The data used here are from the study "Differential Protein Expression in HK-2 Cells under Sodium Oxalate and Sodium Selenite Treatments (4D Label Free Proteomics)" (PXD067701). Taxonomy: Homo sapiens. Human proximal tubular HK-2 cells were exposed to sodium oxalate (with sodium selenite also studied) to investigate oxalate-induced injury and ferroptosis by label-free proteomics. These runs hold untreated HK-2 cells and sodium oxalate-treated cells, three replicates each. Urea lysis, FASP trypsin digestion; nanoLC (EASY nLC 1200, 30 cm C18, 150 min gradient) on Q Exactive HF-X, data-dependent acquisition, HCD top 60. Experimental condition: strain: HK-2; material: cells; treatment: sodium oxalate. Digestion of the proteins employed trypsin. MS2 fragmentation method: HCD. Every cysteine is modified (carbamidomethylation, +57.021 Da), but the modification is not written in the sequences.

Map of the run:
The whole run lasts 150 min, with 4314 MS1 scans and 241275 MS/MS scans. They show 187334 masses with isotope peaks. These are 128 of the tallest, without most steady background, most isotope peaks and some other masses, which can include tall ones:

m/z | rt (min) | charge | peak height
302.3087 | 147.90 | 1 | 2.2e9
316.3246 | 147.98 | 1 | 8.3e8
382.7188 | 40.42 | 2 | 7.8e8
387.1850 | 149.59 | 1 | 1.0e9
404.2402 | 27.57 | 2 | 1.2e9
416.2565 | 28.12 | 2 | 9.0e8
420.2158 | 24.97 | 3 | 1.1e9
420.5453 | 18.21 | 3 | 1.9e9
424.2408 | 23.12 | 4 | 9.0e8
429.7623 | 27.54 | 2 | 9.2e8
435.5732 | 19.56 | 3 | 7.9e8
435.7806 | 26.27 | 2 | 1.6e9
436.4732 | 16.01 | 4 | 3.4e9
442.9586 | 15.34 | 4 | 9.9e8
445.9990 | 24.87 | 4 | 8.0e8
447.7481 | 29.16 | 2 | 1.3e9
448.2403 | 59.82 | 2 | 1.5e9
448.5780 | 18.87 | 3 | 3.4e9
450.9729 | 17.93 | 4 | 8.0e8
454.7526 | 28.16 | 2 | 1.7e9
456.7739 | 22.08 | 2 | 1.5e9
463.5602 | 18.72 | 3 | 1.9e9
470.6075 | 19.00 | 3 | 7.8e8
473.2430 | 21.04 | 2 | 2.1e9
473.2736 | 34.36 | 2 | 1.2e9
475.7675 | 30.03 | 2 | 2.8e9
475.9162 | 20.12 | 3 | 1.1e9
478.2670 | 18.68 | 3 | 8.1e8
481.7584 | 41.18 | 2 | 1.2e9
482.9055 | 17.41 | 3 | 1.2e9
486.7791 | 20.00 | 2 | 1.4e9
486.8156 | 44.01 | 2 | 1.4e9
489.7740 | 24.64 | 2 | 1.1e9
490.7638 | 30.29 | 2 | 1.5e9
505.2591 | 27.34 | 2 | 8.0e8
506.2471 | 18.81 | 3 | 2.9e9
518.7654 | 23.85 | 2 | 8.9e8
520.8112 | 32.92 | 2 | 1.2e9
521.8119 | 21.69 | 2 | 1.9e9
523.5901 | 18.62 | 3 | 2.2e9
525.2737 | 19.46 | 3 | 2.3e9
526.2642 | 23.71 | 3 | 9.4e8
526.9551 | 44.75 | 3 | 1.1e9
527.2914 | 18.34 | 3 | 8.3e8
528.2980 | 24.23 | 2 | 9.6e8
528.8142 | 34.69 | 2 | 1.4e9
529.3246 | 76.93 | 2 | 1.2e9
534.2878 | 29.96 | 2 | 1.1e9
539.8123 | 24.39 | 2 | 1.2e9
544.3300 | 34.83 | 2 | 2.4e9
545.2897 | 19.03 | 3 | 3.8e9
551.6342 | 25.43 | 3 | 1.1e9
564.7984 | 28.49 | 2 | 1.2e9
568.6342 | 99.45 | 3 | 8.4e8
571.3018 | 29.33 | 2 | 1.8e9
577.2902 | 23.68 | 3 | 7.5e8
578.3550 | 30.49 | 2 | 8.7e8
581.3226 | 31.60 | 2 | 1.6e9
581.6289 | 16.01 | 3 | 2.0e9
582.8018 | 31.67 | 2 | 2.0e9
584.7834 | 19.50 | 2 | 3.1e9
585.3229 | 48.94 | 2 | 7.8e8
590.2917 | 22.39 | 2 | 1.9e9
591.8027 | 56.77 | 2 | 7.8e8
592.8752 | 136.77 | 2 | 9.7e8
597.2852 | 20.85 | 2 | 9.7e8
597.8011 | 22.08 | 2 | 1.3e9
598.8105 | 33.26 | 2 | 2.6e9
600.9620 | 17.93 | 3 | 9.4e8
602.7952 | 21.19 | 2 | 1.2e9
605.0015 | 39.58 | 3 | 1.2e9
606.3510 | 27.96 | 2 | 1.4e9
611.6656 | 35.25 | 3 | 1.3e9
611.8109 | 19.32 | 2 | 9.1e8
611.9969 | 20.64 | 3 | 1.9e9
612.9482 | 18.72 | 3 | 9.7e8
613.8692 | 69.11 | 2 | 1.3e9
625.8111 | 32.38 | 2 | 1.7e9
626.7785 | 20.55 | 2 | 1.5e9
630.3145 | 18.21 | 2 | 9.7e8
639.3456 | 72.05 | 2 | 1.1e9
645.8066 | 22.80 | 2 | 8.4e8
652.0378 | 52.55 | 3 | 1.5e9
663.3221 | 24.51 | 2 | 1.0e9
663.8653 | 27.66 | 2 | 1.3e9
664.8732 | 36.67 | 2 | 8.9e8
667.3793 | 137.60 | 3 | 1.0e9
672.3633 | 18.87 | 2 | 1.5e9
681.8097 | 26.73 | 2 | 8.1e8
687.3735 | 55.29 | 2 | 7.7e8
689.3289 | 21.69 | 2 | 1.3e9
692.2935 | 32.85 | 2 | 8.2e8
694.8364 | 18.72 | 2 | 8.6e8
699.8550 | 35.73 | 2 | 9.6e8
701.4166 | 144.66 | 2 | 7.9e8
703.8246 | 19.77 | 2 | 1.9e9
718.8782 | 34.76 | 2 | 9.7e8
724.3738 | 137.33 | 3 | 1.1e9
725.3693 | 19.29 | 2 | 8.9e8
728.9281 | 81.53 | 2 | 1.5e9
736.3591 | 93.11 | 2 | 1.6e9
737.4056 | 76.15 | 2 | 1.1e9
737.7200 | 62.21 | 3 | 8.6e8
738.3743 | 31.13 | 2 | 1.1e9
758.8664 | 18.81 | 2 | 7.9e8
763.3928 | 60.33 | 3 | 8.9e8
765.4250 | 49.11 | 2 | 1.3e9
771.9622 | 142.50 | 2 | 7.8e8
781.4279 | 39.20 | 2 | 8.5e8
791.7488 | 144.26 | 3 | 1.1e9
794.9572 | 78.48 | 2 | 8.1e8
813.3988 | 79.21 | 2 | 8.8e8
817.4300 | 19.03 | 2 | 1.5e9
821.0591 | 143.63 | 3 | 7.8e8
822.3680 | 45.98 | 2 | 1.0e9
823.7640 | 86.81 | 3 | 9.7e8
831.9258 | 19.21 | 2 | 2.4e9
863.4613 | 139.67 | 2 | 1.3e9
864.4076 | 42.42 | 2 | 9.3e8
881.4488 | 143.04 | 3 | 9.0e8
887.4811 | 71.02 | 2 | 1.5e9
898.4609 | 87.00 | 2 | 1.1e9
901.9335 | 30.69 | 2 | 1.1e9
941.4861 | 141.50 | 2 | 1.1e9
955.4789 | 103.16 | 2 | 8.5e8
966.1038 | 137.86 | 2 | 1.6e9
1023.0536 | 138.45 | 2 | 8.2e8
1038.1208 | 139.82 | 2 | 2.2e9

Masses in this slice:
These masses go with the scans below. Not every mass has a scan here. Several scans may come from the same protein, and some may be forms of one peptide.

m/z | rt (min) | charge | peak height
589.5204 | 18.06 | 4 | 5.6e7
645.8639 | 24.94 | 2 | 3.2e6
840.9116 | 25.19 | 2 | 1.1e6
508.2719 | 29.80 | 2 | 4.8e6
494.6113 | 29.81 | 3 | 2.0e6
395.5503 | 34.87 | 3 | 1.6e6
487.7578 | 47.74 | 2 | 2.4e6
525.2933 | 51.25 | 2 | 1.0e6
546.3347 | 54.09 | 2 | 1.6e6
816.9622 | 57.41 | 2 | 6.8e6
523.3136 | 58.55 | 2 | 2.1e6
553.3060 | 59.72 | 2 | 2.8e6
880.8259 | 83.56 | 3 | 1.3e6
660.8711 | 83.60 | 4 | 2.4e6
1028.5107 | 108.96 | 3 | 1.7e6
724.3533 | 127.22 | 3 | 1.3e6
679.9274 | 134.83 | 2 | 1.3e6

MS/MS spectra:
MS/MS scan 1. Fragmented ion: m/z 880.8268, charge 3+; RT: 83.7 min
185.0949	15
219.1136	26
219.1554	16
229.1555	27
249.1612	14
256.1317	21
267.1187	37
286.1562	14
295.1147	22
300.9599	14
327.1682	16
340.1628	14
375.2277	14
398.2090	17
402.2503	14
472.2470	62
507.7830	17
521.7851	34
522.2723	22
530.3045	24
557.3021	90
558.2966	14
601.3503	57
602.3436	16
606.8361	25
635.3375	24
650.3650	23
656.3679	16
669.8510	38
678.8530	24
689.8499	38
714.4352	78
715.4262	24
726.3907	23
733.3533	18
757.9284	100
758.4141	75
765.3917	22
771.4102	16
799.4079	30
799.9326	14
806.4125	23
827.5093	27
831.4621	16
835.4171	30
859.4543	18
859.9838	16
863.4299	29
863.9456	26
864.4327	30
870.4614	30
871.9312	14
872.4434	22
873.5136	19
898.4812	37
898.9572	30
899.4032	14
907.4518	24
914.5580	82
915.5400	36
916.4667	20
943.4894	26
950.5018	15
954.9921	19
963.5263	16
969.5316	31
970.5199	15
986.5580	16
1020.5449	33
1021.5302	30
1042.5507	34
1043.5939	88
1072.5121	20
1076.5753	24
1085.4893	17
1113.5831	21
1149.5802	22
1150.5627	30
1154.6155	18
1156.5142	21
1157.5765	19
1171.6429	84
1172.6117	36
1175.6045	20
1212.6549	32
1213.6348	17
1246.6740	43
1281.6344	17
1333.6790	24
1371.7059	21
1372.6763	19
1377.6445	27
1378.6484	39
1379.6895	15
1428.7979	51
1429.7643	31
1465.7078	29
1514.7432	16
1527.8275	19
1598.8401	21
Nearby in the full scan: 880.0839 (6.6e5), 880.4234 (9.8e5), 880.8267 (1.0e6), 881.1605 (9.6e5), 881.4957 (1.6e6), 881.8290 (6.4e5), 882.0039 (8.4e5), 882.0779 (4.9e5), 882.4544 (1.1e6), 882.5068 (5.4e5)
Suggested sequence: AEVQHQLHVAVGSLQESILAQVQR [near certain, 99%]
Interpreted peaks:
286.16 y2-NH3
402.25 y3
472.25 b8++
521.79 b9++
530.30 y4
557.30 b10++
601.35 y5
606.84 b11++
635.34 b12++
669.85 b13-H2O++
678.85 b13++
714.44 y6
726.39 b14-H2O++
799.93 y15++
806.41 b7
827.51 y7
863.95 b16++
898.96 b17-NH3++
907.45 b17++
914.56 y8
943.49 b8
954.99 b18-H2O++
1020.54 b19++
1042.55 b9
1043.59 y9
1113.58 b10
1154.62 y10-NH3
1171.64 y10
1212.65 b11
1428.80 y13
1527.83 y14

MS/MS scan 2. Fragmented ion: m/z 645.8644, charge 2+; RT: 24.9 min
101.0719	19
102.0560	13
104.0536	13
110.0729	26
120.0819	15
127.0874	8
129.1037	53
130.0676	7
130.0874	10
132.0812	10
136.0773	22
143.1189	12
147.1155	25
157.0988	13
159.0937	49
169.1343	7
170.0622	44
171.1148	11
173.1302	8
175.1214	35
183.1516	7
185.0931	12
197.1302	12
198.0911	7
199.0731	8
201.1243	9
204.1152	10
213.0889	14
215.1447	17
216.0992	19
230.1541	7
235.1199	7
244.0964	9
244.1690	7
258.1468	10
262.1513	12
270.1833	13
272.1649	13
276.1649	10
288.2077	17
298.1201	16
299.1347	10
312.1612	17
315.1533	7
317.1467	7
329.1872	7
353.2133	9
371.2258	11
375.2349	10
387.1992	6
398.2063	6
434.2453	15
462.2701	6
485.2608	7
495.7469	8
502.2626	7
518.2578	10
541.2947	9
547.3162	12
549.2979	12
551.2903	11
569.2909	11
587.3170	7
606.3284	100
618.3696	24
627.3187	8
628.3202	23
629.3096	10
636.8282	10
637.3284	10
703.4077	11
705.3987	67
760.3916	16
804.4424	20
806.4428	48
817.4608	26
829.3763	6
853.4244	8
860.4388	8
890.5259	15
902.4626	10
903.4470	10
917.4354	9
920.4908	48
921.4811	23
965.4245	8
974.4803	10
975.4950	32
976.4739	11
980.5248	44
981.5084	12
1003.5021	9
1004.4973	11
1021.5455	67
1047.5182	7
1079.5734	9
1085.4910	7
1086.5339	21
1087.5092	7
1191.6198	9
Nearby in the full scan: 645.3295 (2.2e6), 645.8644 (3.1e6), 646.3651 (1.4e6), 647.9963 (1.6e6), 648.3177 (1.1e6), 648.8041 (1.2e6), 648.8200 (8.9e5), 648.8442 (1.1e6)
Suggested sequence: VGITNTVGSSISR [near certain, 99%]
Interpreted peaks:
129.10 a2
157.10 b2
175.12 y1
258.15 int TVG
262.15 y2
270.18 b3
272.16 int GIT
299.13 int TNT-H2O
317.15 int TNT
329.19 int ITN
353.21 b4-H2O
371.23 b4
375.23 y3
462.27 y4
502.26 y10-H2O++
549.30 y5
569.29 b6-NH3
587.32 y12-H2O++
606.33 y6
637.33 precursor-NH3++
705.40 y7
806.44 y8
902.46 y9-H2O
903.45 y9-NH3
920.49 y9
1003.50 y10-H2O
1004.50 y10-NH3
1021.55 y10
1191.62 y12

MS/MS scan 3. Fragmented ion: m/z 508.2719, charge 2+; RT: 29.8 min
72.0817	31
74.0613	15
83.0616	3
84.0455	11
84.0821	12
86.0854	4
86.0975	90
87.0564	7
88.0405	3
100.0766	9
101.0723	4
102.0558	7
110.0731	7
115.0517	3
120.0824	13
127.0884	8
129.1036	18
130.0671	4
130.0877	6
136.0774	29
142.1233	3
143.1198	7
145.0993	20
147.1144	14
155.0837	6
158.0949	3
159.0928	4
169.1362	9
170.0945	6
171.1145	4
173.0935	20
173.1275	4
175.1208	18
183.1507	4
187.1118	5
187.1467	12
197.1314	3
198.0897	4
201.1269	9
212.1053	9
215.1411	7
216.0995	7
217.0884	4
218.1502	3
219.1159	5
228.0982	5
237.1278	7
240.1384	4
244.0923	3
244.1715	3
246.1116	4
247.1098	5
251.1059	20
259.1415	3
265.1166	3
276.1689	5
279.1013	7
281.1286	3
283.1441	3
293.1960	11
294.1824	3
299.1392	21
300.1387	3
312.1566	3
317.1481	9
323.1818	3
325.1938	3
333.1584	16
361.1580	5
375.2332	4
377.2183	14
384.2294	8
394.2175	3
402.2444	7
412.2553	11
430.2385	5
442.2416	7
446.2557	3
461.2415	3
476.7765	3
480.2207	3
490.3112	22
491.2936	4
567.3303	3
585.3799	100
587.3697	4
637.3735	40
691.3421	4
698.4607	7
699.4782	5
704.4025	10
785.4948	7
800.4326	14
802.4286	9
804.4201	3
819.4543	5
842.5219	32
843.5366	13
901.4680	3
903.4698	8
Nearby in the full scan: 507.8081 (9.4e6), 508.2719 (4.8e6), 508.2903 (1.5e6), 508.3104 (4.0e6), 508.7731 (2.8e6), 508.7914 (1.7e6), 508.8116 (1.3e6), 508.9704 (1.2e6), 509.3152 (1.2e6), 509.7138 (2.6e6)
Suggested sequence: GGTYFLTTR [very likely, 85%]
Interpreted peaks:
74.06 immonium T
86.10 immonium L/I
87.06 a2
115.05 b2
120.08 immonium F
136.08 immonium Y
158.09 y1-NH3
175.12 y1
198.09 b3-H2O
216.10 b3
259.14 y2-NH3
276.17 y2
361.16 b4-H2O
377.22 y3
442.24 y7-H2O++
637.37 y5
800.43 y6

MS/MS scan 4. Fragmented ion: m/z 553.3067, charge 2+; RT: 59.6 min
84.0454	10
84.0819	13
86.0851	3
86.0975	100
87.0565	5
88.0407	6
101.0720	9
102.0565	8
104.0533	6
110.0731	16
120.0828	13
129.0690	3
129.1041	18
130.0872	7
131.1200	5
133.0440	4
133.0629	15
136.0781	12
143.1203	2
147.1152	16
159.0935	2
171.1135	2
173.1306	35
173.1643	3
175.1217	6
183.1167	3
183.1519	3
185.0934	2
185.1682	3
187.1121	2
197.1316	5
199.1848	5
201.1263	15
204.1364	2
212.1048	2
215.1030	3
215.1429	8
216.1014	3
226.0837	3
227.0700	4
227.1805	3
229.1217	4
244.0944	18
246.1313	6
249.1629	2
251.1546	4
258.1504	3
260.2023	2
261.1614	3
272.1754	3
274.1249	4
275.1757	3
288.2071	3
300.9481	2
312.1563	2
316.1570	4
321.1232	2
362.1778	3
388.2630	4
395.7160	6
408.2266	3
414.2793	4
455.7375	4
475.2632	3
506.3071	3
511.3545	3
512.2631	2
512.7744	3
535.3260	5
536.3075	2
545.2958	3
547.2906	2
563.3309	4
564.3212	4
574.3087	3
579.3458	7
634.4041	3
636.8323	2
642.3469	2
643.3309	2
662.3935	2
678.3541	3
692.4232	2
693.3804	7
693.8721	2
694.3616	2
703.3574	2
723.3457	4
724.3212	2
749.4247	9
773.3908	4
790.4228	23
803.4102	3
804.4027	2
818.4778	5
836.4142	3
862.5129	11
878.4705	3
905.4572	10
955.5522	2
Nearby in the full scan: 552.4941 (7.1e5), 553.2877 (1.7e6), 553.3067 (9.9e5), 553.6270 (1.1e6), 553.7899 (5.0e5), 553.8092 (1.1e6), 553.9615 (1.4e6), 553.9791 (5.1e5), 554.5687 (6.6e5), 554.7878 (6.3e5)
Suggested sequence: DQLDVFLQK [near certain, 99%]
Interpreted peaks:
84.05 immonium Q-NH3
84.08 immonium K-NH3
86.10 immonium L/I
88.04 a1
101.07 immonium Q
120.08 immonium F
129.10 y1-H2O
130.09 y1-NH3
147.12 y1
216.10 a2
226.08 b2-H2O
227.07 b2-NH3
244.09 b2
258.15 y2-NH3
275.18 y2
362.18 int DVF
388.26 y3
475.26 int LDVF
535.33 y4
634.40 y5
749.42 y6
862.51 y7

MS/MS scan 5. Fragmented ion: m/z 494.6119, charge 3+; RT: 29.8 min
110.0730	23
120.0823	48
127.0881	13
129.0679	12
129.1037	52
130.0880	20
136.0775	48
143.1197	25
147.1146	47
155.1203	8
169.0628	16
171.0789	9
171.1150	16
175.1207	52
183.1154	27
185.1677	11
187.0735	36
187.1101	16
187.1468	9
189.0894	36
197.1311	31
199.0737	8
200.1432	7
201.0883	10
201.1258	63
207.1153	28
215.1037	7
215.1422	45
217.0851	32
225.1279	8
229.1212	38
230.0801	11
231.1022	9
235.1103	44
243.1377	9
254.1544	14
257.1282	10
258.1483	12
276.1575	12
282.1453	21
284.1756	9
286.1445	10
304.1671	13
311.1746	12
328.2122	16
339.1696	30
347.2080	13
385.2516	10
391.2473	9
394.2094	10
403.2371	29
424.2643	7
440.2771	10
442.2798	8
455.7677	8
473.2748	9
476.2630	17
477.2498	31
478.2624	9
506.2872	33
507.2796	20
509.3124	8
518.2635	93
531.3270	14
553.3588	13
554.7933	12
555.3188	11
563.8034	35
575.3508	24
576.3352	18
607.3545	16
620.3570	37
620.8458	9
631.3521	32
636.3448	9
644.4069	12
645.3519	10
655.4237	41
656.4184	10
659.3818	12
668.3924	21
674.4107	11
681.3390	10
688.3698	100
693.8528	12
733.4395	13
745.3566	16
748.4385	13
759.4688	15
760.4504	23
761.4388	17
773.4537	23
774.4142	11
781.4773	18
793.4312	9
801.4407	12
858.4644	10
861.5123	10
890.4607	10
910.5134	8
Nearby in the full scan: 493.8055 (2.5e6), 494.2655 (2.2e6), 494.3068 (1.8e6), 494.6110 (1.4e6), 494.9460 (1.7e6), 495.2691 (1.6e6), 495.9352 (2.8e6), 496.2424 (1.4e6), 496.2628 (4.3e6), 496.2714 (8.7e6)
Suggested sequence: ELLDTELDLHKR [very likely, 90%]
Interpreted peaks:
110.07 immonium H
175.12 y1
215.14 a2
225.13 b2-H2O
243.14 b2
391.25 y6++
440.28 y3
455.77 y7++
506.29 y8++
553.36 y4
554.79 y9-H2O++
563.80 y9++
645.35 b11-H2O++
668.39 y5
781.48 y6
910.51 y7

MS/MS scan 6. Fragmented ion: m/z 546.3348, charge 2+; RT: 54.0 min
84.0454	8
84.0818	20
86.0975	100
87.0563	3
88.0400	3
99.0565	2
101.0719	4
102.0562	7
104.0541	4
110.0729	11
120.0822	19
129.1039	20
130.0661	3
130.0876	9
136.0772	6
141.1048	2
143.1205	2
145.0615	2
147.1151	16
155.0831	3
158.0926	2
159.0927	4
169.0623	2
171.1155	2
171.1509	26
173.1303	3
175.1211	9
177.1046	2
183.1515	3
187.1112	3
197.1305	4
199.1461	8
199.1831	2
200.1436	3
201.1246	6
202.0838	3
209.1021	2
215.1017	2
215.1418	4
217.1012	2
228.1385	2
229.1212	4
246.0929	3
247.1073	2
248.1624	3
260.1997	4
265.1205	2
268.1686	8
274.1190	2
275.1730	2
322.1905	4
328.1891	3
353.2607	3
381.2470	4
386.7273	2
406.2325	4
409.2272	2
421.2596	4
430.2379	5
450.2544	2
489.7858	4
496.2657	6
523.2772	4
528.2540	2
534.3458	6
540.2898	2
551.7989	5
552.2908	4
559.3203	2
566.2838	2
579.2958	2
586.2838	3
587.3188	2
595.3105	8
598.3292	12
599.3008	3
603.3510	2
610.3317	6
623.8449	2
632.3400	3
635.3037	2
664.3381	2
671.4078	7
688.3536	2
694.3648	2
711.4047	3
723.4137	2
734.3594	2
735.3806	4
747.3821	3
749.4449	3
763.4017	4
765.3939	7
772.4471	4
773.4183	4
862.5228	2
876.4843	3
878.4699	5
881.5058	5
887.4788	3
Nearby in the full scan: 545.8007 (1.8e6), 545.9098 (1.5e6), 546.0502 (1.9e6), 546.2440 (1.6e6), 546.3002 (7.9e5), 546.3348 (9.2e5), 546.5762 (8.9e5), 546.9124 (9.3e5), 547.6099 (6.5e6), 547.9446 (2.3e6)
Suggested sequence: LPGLLPAPADK [near certain, 99%]
Interpreted peaks:
84.08 immonium K-NH3
86.10 immonium L/I
88.04 immonium D
129.10 y1-H2O
130.09 y1-NH3
147.12 y1
183.15 a2
268.17 b3
381.25 b4
430.24 y4
489.79 y10++
598.33 y6
694.36 y7-NH3
711.40 y7
881.51 y9

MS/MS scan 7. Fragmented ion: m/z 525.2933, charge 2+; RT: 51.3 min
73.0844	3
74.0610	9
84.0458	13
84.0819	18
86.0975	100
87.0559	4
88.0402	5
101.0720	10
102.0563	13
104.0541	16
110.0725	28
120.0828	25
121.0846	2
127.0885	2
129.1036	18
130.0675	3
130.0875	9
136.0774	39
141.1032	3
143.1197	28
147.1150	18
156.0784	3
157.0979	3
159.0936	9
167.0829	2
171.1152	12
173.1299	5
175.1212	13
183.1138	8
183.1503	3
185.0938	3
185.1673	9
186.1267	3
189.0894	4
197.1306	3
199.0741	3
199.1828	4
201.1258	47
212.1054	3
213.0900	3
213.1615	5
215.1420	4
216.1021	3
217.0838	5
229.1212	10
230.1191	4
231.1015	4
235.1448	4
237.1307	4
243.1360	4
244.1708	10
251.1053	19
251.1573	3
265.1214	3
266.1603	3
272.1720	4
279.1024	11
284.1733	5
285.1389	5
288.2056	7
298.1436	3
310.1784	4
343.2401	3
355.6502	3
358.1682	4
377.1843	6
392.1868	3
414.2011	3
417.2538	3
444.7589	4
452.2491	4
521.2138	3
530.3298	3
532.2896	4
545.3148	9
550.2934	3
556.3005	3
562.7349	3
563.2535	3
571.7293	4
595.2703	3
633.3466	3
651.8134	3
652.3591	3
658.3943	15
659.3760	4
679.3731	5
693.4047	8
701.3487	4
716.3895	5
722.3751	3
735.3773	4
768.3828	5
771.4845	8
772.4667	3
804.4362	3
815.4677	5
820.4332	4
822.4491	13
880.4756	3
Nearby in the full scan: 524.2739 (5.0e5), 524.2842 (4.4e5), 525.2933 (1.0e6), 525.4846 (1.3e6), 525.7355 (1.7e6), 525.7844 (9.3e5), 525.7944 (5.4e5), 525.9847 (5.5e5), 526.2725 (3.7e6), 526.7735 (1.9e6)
Suggested sequence: DYIIQELR [likely, 80%]
Interpreted peaks:
84.05 immonium E-H2O
86.10 immonium L/I
88.04 a1
101.07 immonium Q
102.06 immonium E
136.08 immonium Y
175.12 y1
251.11 a2
279.10 b2
288.21 y2
392.19 b3
417.25 y3
545.31 y4
658.39 y5
771.48 y6

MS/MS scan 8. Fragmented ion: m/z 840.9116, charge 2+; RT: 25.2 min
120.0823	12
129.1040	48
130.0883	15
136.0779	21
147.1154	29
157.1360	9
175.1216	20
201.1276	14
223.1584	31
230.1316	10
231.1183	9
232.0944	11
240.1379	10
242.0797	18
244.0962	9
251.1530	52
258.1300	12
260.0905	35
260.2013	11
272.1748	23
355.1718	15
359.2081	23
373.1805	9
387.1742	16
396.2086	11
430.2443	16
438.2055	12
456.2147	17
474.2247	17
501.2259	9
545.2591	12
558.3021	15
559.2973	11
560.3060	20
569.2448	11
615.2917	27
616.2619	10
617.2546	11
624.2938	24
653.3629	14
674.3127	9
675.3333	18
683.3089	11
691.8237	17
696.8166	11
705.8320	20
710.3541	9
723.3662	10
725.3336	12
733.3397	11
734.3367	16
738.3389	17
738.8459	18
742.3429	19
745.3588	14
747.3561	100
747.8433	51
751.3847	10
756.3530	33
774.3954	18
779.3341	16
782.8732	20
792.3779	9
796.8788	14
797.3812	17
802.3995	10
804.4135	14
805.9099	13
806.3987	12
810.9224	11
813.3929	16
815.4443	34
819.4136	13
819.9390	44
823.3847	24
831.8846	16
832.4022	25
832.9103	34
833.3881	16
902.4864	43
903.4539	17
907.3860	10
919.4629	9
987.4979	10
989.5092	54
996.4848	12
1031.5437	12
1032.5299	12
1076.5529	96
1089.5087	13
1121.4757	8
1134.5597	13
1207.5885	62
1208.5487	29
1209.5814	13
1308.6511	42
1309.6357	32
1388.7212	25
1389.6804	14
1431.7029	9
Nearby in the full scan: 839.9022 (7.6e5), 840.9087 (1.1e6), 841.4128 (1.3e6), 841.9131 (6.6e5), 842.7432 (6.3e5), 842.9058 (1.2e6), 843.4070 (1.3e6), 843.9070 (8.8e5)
Suggested sequence: DGSLTMSSSGSLQASPR [near certain, 99%]
Interpreted peaks:
175.12 y1
232.09 a3
242.08 b3-H2O
260.09 b3
272.17 y2
359.21 y3
373.18 b4
430.24 y4
456.21 b5-H2O
474.22 b5
558.30 y5
774.40 y16-H2O++
779.33 b8
815.44 y8
832.40 precursor-NH3++
832.91 precursor-NH3++ isotope
902.49 y9
989.51 y10
1076.55 y11
1207.59 y12
1308.65 y13

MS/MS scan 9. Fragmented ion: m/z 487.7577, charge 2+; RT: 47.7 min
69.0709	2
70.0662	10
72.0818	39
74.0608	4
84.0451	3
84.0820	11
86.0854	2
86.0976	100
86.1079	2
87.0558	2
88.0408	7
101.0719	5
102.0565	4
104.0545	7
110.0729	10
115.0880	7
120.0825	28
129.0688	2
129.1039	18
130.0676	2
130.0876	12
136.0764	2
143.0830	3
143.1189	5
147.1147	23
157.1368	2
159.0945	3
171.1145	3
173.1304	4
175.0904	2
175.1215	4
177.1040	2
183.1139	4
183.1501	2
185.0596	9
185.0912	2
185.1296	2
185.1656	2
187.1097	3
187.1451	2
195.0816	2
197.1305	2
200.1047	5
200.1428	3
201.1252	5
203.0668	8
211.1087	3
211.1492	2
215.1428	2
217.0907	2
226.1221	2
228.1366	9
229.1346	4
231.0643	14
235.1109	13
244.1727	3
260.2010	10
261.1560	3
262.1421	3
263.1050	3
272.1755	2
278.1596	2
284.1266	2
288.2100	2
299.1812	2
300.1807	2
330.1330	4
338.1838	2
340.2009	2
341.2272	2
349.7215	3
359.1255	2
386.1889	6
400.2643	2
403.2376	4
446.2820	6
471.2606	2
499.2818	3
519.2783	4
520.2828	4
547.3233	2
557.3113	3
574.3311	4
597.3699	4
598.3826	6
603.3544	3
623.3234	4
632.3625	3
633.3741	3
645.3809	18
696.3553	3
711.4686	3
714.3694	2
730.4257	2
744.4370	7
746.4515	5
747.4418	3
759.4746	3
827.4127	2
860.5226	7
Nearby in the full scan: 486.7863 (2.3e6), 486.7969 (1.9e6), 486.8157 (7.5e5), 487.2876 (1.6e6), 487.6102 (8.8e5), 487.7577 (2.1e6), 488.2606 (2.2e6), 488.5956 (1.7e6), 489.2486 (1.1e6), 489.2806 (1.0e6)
Suggested sequence: DDVAQWLK [near certain, 99%]
Interpreted peaks:
72.08 immonium V
84.05 immonium Q-NH3
84.08 immonium K-NH3
86.10 immonium L/I
88.04 a1
101.07 immonium Q
129.10 y1-H2O
130.09 y1-NH3
143.12 int VA-CO
147.11 y1
159.09 immonium W
171.11 int VA
200.10 int AQ
203.07 a2
231.06 b2
260.20 y2
330.13 b3
386.19 int AQW
446.28 y3
557.31 y4-NH3
645.38 y5

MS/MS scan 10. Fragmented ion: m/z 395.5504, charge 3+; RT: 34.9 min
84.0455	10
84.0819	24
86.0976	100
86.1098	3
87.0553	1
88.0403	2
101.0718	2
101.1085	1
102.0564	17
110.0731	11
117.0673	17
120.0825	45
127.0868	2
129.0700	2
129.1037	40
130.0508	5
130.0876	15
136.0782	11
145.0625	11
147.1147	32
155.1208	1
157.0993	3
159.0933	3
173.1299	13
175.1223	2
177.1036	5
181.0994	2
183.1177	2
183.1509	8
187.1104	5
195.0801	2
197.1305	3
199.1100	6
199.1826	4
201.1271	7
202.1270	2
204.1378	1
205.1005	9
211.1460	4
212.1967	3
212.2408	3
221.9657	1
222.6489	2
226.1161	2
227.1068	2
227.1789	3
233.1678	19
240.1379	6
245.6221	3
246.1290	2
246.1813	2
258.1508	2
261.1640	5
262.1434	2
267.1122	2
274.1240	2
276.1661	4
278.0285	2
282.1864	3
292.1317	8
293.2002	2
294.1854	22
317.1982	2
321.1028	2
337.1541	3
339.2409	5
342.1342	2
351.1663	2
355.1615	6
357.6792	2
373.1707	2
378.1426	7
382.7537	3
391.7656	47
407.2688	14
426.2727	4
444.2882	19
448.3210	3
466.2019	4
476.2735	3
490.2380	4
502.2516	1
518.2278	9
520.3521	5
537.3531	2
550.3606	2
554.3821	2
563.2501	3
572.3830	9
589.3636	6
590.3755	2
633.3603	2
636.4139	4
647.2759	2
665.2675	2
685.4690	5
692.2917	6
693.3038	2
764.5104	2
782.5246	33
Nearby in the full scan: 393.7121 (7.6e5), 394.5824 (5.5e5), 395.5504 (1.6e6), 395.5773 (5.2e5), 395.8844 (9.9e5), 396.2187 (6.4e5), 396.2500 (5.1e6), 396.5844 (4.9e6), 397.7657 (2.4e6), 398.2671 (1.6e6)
Suggested sequence: EKDYEILFK [near certain, 98%]
Interpreted peaks:
84.05 immonium E-H2O
84.08 immonium K-NH3
86.10 immonium L/I
88.04 immonium D
101.11 immonium K
102.06 a1
120.08 immonium F
129.10 y1-H2O
130.09 y1-NH3
136.08 immonium Y
147.11 y1
204.14 y3++
240.14 b2-H2O
258.15 b2
294.19 y2
355.16 b3-H2O
373.17 b3
407.27 y3
518.23 b4-H2O
520.35 y4
647.28 b5-H2O
665.27 b5

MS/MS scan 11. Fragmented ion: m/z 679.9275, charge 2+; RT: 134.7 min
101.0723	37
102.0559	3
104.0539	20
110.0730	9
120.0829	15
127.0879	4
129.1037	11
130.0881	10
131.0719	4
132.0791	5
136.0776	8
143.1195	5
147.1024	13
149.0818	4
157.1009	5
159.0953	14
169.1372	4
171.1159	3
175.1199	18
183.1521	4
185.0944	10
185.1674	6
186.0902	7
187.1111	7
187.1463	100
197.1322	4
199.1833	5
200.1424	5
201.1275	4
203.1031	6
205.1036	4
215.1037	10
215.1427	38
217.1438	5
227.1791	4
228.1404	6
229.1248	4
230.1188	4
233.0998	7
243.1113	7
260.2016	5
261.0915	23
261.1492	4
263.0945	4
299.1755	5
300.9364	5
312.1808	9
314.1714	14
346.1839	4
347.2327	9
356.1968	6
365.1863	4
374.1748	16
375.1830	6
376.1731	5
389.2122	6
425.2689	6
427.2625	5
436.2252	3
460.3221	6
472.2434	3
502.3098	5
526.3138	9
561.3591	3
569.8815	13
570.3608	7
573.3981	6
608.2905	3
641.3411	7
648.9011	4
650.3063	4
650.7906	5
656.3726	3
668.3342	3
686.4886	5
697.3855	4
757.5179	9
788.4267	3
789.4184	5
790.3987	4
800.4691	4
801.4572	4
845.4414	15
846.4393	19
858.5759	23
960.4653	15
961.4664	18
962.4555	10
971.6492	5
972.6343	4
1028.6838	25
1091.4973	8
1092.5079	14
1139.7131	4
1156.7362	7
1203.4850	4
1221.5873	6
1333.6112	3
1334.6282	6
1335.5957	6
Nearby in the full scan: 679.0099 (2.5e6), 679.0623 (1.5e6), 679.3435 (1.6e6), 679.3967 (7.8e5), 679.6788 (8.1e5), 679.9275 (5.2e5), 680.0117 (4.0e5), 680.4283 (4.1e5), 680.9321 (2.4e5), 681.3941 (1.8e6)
Suggested sequence: TTQGLTALLLSLK [near certain, 99%]
Interpreted peaks:
101.07 immonium Q
129.10 y1-H2O
130.09 y1-NH3
185.09 b2-H2O
203.10 b2
260.20 y2
347.23 y3
460.32 y4
570.36 y11-NH3++
573.40 y5
686.49 y6
757.52 y7
858.58 y8
971.65 y9
1028.68 y10
1139.71 y11-NH3
1156.74 y11

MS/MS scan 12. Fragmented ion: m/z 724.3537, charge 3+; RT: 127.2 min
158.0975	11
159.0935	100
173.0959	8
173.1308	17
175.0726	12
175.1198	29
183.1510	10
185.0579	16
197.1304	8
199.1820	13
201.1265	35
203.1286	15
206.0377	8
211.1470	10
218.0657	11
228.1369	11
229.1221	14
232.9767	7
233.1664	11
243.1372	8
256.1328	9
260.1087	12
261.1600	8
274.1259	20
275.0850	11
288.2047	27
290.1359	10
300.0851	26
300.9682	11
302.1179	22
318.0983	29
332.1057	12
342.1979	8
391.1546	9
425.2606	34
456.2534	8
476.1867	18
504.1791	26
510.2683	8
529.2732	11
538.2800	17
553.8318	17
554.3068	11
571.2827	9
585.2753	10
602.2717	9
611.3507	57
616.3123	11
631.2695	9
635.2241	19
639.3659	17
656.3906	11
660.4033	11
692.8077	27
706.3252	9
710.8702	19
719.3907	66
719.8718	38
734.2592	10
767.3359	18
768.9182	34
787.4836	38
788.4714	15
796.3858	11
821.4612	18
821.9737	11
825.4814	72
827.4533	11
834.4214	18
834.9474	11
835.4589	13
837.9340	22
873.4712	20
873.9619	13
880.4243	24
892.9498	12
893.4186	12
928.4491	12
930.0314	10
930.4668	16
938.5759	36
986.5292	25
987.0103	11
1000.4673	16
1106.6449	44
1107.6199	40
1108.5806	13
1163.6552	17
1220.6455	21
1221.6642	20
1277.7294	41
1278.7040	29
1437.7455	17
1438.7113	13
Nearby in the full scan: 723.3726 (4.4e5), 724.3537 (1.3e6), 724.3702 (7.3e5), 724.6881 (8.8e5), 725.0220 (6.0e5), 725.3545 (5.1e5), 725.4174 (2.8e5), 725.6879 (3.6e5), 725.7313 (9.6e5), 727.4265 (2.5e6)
Suggested sequence: DSDWMVCGGGPALTLWHLR [near certain, 99%]
Interpreted peaks:
159.09 immonium W
175.07 a2
175.12 y1
185.06 b2-H2O
275.09 int CGG
288.20 y2
300.09 b3-H2O
318.10 b3
332.11 int CGGG
425.26 y3
504.18 b4
538.28 int TLWH
553.83 y9++
611.35 y4
635.22 b5
639.37 y12++
710.87 y13-NH3++
719.39 y13++
768.92 y14++
825.48 y6
834.42 y15++
938.58 y7
1106.64 y9
1163.66 y10
1277.73 y12
1437.75 y13

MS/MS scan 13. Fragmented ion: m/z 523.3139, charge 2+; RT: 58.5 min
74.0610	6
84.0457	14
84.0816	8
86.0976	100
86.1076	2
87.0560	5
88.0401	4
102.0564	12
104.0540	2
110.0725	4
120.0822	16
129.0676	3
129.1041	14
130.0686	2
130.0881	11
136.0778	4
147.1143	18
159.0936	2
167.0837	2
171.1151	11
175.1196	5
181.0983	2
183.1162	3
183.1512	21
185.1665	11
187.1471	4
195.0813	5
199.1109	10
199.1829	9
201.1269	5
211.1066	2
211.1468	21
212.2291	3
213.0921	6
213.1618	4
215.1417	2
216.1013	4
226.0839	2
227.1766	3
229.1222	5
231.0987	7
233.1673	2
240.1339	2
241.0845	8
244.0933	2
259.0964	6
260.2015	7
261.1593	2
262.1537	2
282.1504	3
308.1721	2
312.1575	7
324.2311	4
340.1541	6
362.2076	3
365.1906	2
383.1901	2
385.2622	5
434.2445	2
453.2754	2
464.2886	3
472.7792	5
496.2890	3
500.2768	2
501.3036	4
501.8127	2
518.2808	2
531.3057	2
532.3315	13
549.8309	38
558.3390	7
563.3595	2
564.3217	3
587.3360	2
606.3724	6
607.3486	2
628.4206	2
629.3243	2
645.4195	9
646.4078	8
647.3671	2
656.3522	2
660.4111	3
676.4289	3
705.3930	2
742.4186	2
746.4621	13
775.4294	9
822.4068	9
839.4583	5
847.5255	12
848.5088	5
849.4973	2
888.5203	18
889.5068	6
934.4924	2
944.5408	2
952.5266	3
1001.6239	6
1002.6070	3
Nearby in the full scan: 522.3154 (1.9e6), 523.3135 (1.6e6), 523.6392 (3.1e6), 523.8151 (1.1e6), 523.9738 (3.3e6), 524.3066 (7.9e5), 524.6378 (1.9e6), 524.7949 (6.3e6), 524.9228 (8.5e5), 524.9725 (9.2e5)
Suggested sequence: TPTTIFPIR [very likely, 95%]
Interpreted peaks:
74.06 a1
86.10 immonium L/I
120.08 immonium F
171.12 a2
175.12 y1
181.10 b2-H2O
199.11 b2
282.15 b3-H2O
383.19 b4-H2O
385.26 y3
472.78 y8++
496.29 b5-H2O
532.33 y4
645.42 y5
746.46 y6
847.53 y7
944.54 y8

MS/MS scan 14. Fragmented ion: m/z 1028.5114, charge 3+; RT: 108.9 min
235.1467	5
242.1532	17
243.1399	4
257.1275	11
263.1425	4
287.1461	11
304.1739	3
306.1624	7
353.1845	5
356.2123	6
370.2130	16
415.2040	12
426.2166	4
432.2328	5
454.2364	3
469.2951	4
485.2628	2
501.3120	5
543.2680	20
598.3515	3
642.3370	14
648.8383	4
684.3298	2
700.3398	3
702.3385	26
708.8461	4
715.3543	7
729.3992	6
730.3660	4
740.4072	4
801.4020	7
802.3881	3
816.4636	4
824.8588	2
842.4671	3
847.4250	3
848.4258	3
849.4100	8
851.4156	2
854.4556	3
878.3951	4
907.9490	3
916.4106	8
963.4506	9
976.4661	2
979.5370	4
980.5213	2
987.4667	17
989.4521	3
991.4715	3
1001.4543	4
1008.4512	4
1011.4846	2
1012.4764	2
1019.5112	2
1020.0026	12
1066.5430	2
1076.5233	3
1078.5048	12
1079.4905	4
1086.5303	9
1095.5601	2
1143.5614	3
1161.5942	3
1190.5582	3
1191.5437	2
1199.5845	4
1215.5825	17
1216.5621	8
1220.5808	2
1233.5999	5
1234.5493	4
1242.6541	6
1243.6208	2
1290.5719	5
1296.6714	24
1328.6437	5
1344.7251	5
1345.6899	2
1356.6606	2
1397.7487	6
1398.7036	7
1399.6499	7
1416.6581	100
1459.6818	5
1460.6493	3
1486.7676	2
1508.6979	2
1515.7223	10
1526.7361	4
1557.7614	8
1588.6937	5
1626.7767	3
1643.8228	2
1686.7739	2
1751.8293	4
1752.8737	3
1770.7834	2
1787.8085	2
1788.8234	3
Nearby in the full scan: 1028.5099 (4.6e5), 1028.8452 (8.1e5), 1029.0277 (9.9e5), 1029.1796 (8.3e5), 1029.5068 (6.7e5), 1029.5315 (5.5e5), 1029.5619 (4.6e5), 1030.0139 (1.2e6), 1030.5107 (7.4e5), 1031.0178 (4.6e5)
Suggested sequence: YVYVWHCPQGPGLETPLVADTSGAYFR [near certain, 99%]
Interpreted peaks:
235.15 a2
263.14 b2
485.26 y3
648.84 y12++
700.34 y6
801.40 y7
848.43 b6
916.41 y8
987.47 y9
1008.45 b7
1086.53 y10
1199.58 y11
1290.57 b10
1296.67 y12
1526.74 y14
1557.76 b13
1686.77 b14
1770.78 b15-NH3
1787.81 b15
1788.82 b15 isotope

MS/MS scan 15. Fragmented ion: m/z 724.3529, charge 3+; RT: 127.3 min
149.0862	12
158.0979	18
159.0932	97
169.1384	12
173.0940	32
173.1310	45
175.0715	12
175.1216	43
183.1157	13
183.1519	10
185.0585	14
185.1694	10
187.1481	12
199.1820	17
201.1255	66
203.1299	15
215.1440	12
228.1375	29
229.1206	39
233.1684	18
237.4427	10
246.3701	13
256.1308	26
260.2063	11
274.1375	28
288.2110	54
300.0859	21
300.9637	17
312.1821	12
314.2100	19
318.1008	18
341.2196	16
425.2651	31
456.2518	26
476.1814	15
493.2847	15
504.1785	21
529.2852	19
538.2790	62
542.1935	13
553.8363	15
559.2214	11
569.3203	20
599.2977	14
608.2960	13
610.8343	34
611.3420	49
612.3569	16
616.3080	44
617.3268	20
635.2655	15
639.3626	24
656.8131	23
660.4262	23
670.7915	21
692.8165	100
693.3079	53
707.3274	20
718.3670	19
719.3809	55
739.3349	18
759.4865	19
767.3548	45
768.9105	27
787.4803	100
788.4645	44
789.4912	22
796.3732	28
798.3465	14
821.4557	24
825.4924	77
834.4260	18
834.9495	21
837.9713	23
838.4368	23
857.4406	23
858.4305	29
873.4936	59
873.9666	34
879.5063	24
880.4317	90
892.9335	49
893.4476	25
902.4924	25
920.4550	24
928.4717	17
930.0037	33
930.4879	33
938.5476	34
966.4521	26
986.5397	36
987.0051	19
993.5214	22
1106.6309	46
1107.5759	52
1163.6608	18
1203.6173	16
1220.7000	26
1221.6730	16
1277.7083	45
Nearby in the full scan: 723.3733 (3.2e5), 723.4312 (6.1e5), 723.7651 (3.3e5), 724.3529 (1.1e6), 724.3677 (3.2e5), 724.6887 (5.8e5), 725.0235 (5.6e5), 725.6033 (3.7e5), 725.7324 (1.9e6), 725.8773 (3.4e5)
The same precursor as scan 12 and at about the same time. Shared peaks include scan 12's y9, y9++, y10, y12, y12++, y13++, y14++ and y15++.
Suggested sequence: DSDWMVCGGGPALTLWHLR [near certain, 99%]
Interpreted peaks:
159.09 immonium W
175.07 a2
175.12 y1
185.06 b2-H2O
300.09 b3-H2O
425.27 y3
476.18 a4
504.18 b4
538.28 int TLWH
553.84 y9++
611.34 y4
639.36 y12++
719.38 y13++
768.91 y14++
834.43 y15++
938.55 y7
1106.63 y9
1163.66 y10
1220.70 y11
1277.71 y12

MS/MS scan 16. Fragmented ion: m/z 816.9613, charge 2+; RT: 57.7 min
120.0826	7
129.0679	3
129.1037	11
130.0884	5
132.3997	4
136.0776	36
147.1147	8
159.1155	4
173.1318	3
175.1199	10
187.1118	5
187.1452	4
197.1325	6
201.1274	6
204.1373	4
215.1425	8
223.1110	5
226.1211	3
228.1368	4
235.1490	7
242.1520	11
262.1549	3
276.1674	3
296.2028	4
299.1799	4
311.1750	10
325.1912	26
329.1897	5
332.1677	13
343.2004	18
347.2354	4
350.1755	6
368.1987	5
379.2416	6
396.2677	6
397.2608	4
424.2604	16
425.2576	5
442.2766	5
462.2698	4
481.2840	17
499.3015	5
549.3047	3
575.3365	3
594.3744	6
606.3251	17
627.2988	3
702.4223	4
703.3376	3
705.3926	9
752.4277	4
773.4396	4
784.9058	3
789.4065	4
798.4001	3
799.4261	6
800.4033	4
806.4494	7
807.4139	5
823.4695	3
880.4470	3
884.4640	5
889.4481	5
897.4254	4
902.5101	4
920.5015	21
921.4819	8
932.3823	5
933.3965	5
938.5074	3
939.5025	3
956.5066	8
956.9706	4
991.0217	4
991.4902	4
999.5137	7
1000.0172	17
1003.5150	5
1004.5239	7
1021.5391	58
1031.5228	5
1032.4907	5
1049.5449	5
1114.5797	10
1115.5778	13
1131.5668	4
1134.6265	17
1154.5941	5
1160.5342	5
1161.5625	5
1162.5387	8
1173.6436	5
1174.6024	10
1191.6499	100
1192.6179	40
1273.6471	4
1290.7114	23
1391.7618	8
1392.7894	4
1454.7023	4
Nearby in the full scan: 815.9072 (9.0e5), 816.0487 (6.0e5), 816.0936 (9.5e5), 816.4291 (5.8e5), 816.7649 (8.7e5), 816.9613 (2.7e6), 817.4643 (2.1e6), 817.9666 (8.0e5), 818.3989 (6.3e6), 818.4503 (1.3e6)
Relative to scan 2, this peptide measures about 342.19 Da heavier. Shared peaks include scan 2's y2, y4, y5, y6, y7, y8, y9 and y10. Shifted by that mass: that scan's b2 to 499.30 (b6 here).
Suggested sequence: GALTVGITNTVGSSISR [near certain, 99%]
Interpreted peaks:
129.07 b2
173.13 int TV-CO
175.12 y1
187.15 int LT-CO
197.13 int LT-H2O
201.13 int TV
215.14 int LT
242.15 b3
262.15 y2
325.19 b4-H2O
343.20 b4
424.26 b5-H2O
442.28 b5
462.27 y4
481.28 b6-H2O
499.30 b6
549.30 y5
594.37 b7-H2O
606.33 y6
705.39 y7
789.41 y8-NH3
806.45 y8
920.50 y9
1003.52 y10-H2O
1004.52 y10-NH3
1021.54 y10
1134.63 y11
1154.59 b13-NH3
1173.64 y12-H2O
1174.60 y12-NH3
1191.65 y12
1290.71 y13
1391.76 y14

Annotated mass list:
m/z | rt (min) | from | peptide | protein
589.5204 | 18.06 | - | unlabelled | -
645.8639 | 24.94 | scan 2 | VGITNTVGSSISR | GFPT1
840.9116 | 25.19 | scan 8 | DGSLTMSSSGSLQASPR | EDC4
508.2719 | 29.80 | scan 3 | GGTYFLTTR | KCTD5
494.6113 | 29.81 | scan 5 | ELLDTELDLHKR | RBM27
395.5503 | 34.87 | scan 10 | EKDYEILFK | GGH
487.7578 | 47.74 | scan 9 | DDVAQWLK | ETV6
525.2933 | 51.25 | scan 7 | DYIIQELR (uncertain) | VPS45, if the peptide is right
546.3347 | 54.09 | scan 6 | LPGLLPAPADK | EDC4
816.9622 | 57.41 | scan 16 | GALTVGITNTVGSSISR | GFPT1
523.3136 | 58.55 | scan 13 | TPTTIFPIR | THOC6
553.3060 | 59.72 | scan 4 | DQLDVFLQK | RBM27 (or a close relative)
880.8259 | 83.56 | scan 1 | AEVQHQLHVAVGSLQESILAQVQR | EDC4
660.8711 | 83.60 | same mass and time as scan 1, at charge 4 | AEVQHQLHVAVGSLQESILAQVQR | EDC4
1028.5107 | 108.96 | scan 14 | YVYVWHCPQGPGLETPLVADTSGAYFR | FOXRED1
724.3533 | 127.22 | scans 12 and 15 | DSDWMVCGGGPALTLWHLR | THOC6
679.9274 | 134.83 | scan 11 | TTQGLTALLLSLK | VPS45

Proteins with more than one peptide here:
- Scans 1, 6 and 8: 3 peptides of Enhancer of mRNA-decapping protein 4 (EDC4, Q6P2E9). These scans cover residues 662-678, 681-691 and 1198-1221 of its 1401 residues.
- Scans 2 and 16: 2 peptides of Glutamine--fructose-6-phosphate aminotransferase [isomerizing] 1 (GFPT1, Q06210). These scans cover residues 458-474 of its 699 residues.
- Scans 4 and 5: 2 peptides of RNA-binding protein 27 (RBM27, Q9P2N5). These scans cover residues 51-59 and 901-912 of its 1060 residues. 1 of the peptides could also come from a close relative.
- Scans 12, 13 and 15: 2 peptides of THO complex subunit 6 (THOC6, Q86W42). These scans cover residues 229-247 and 250-258 of its 341 residues.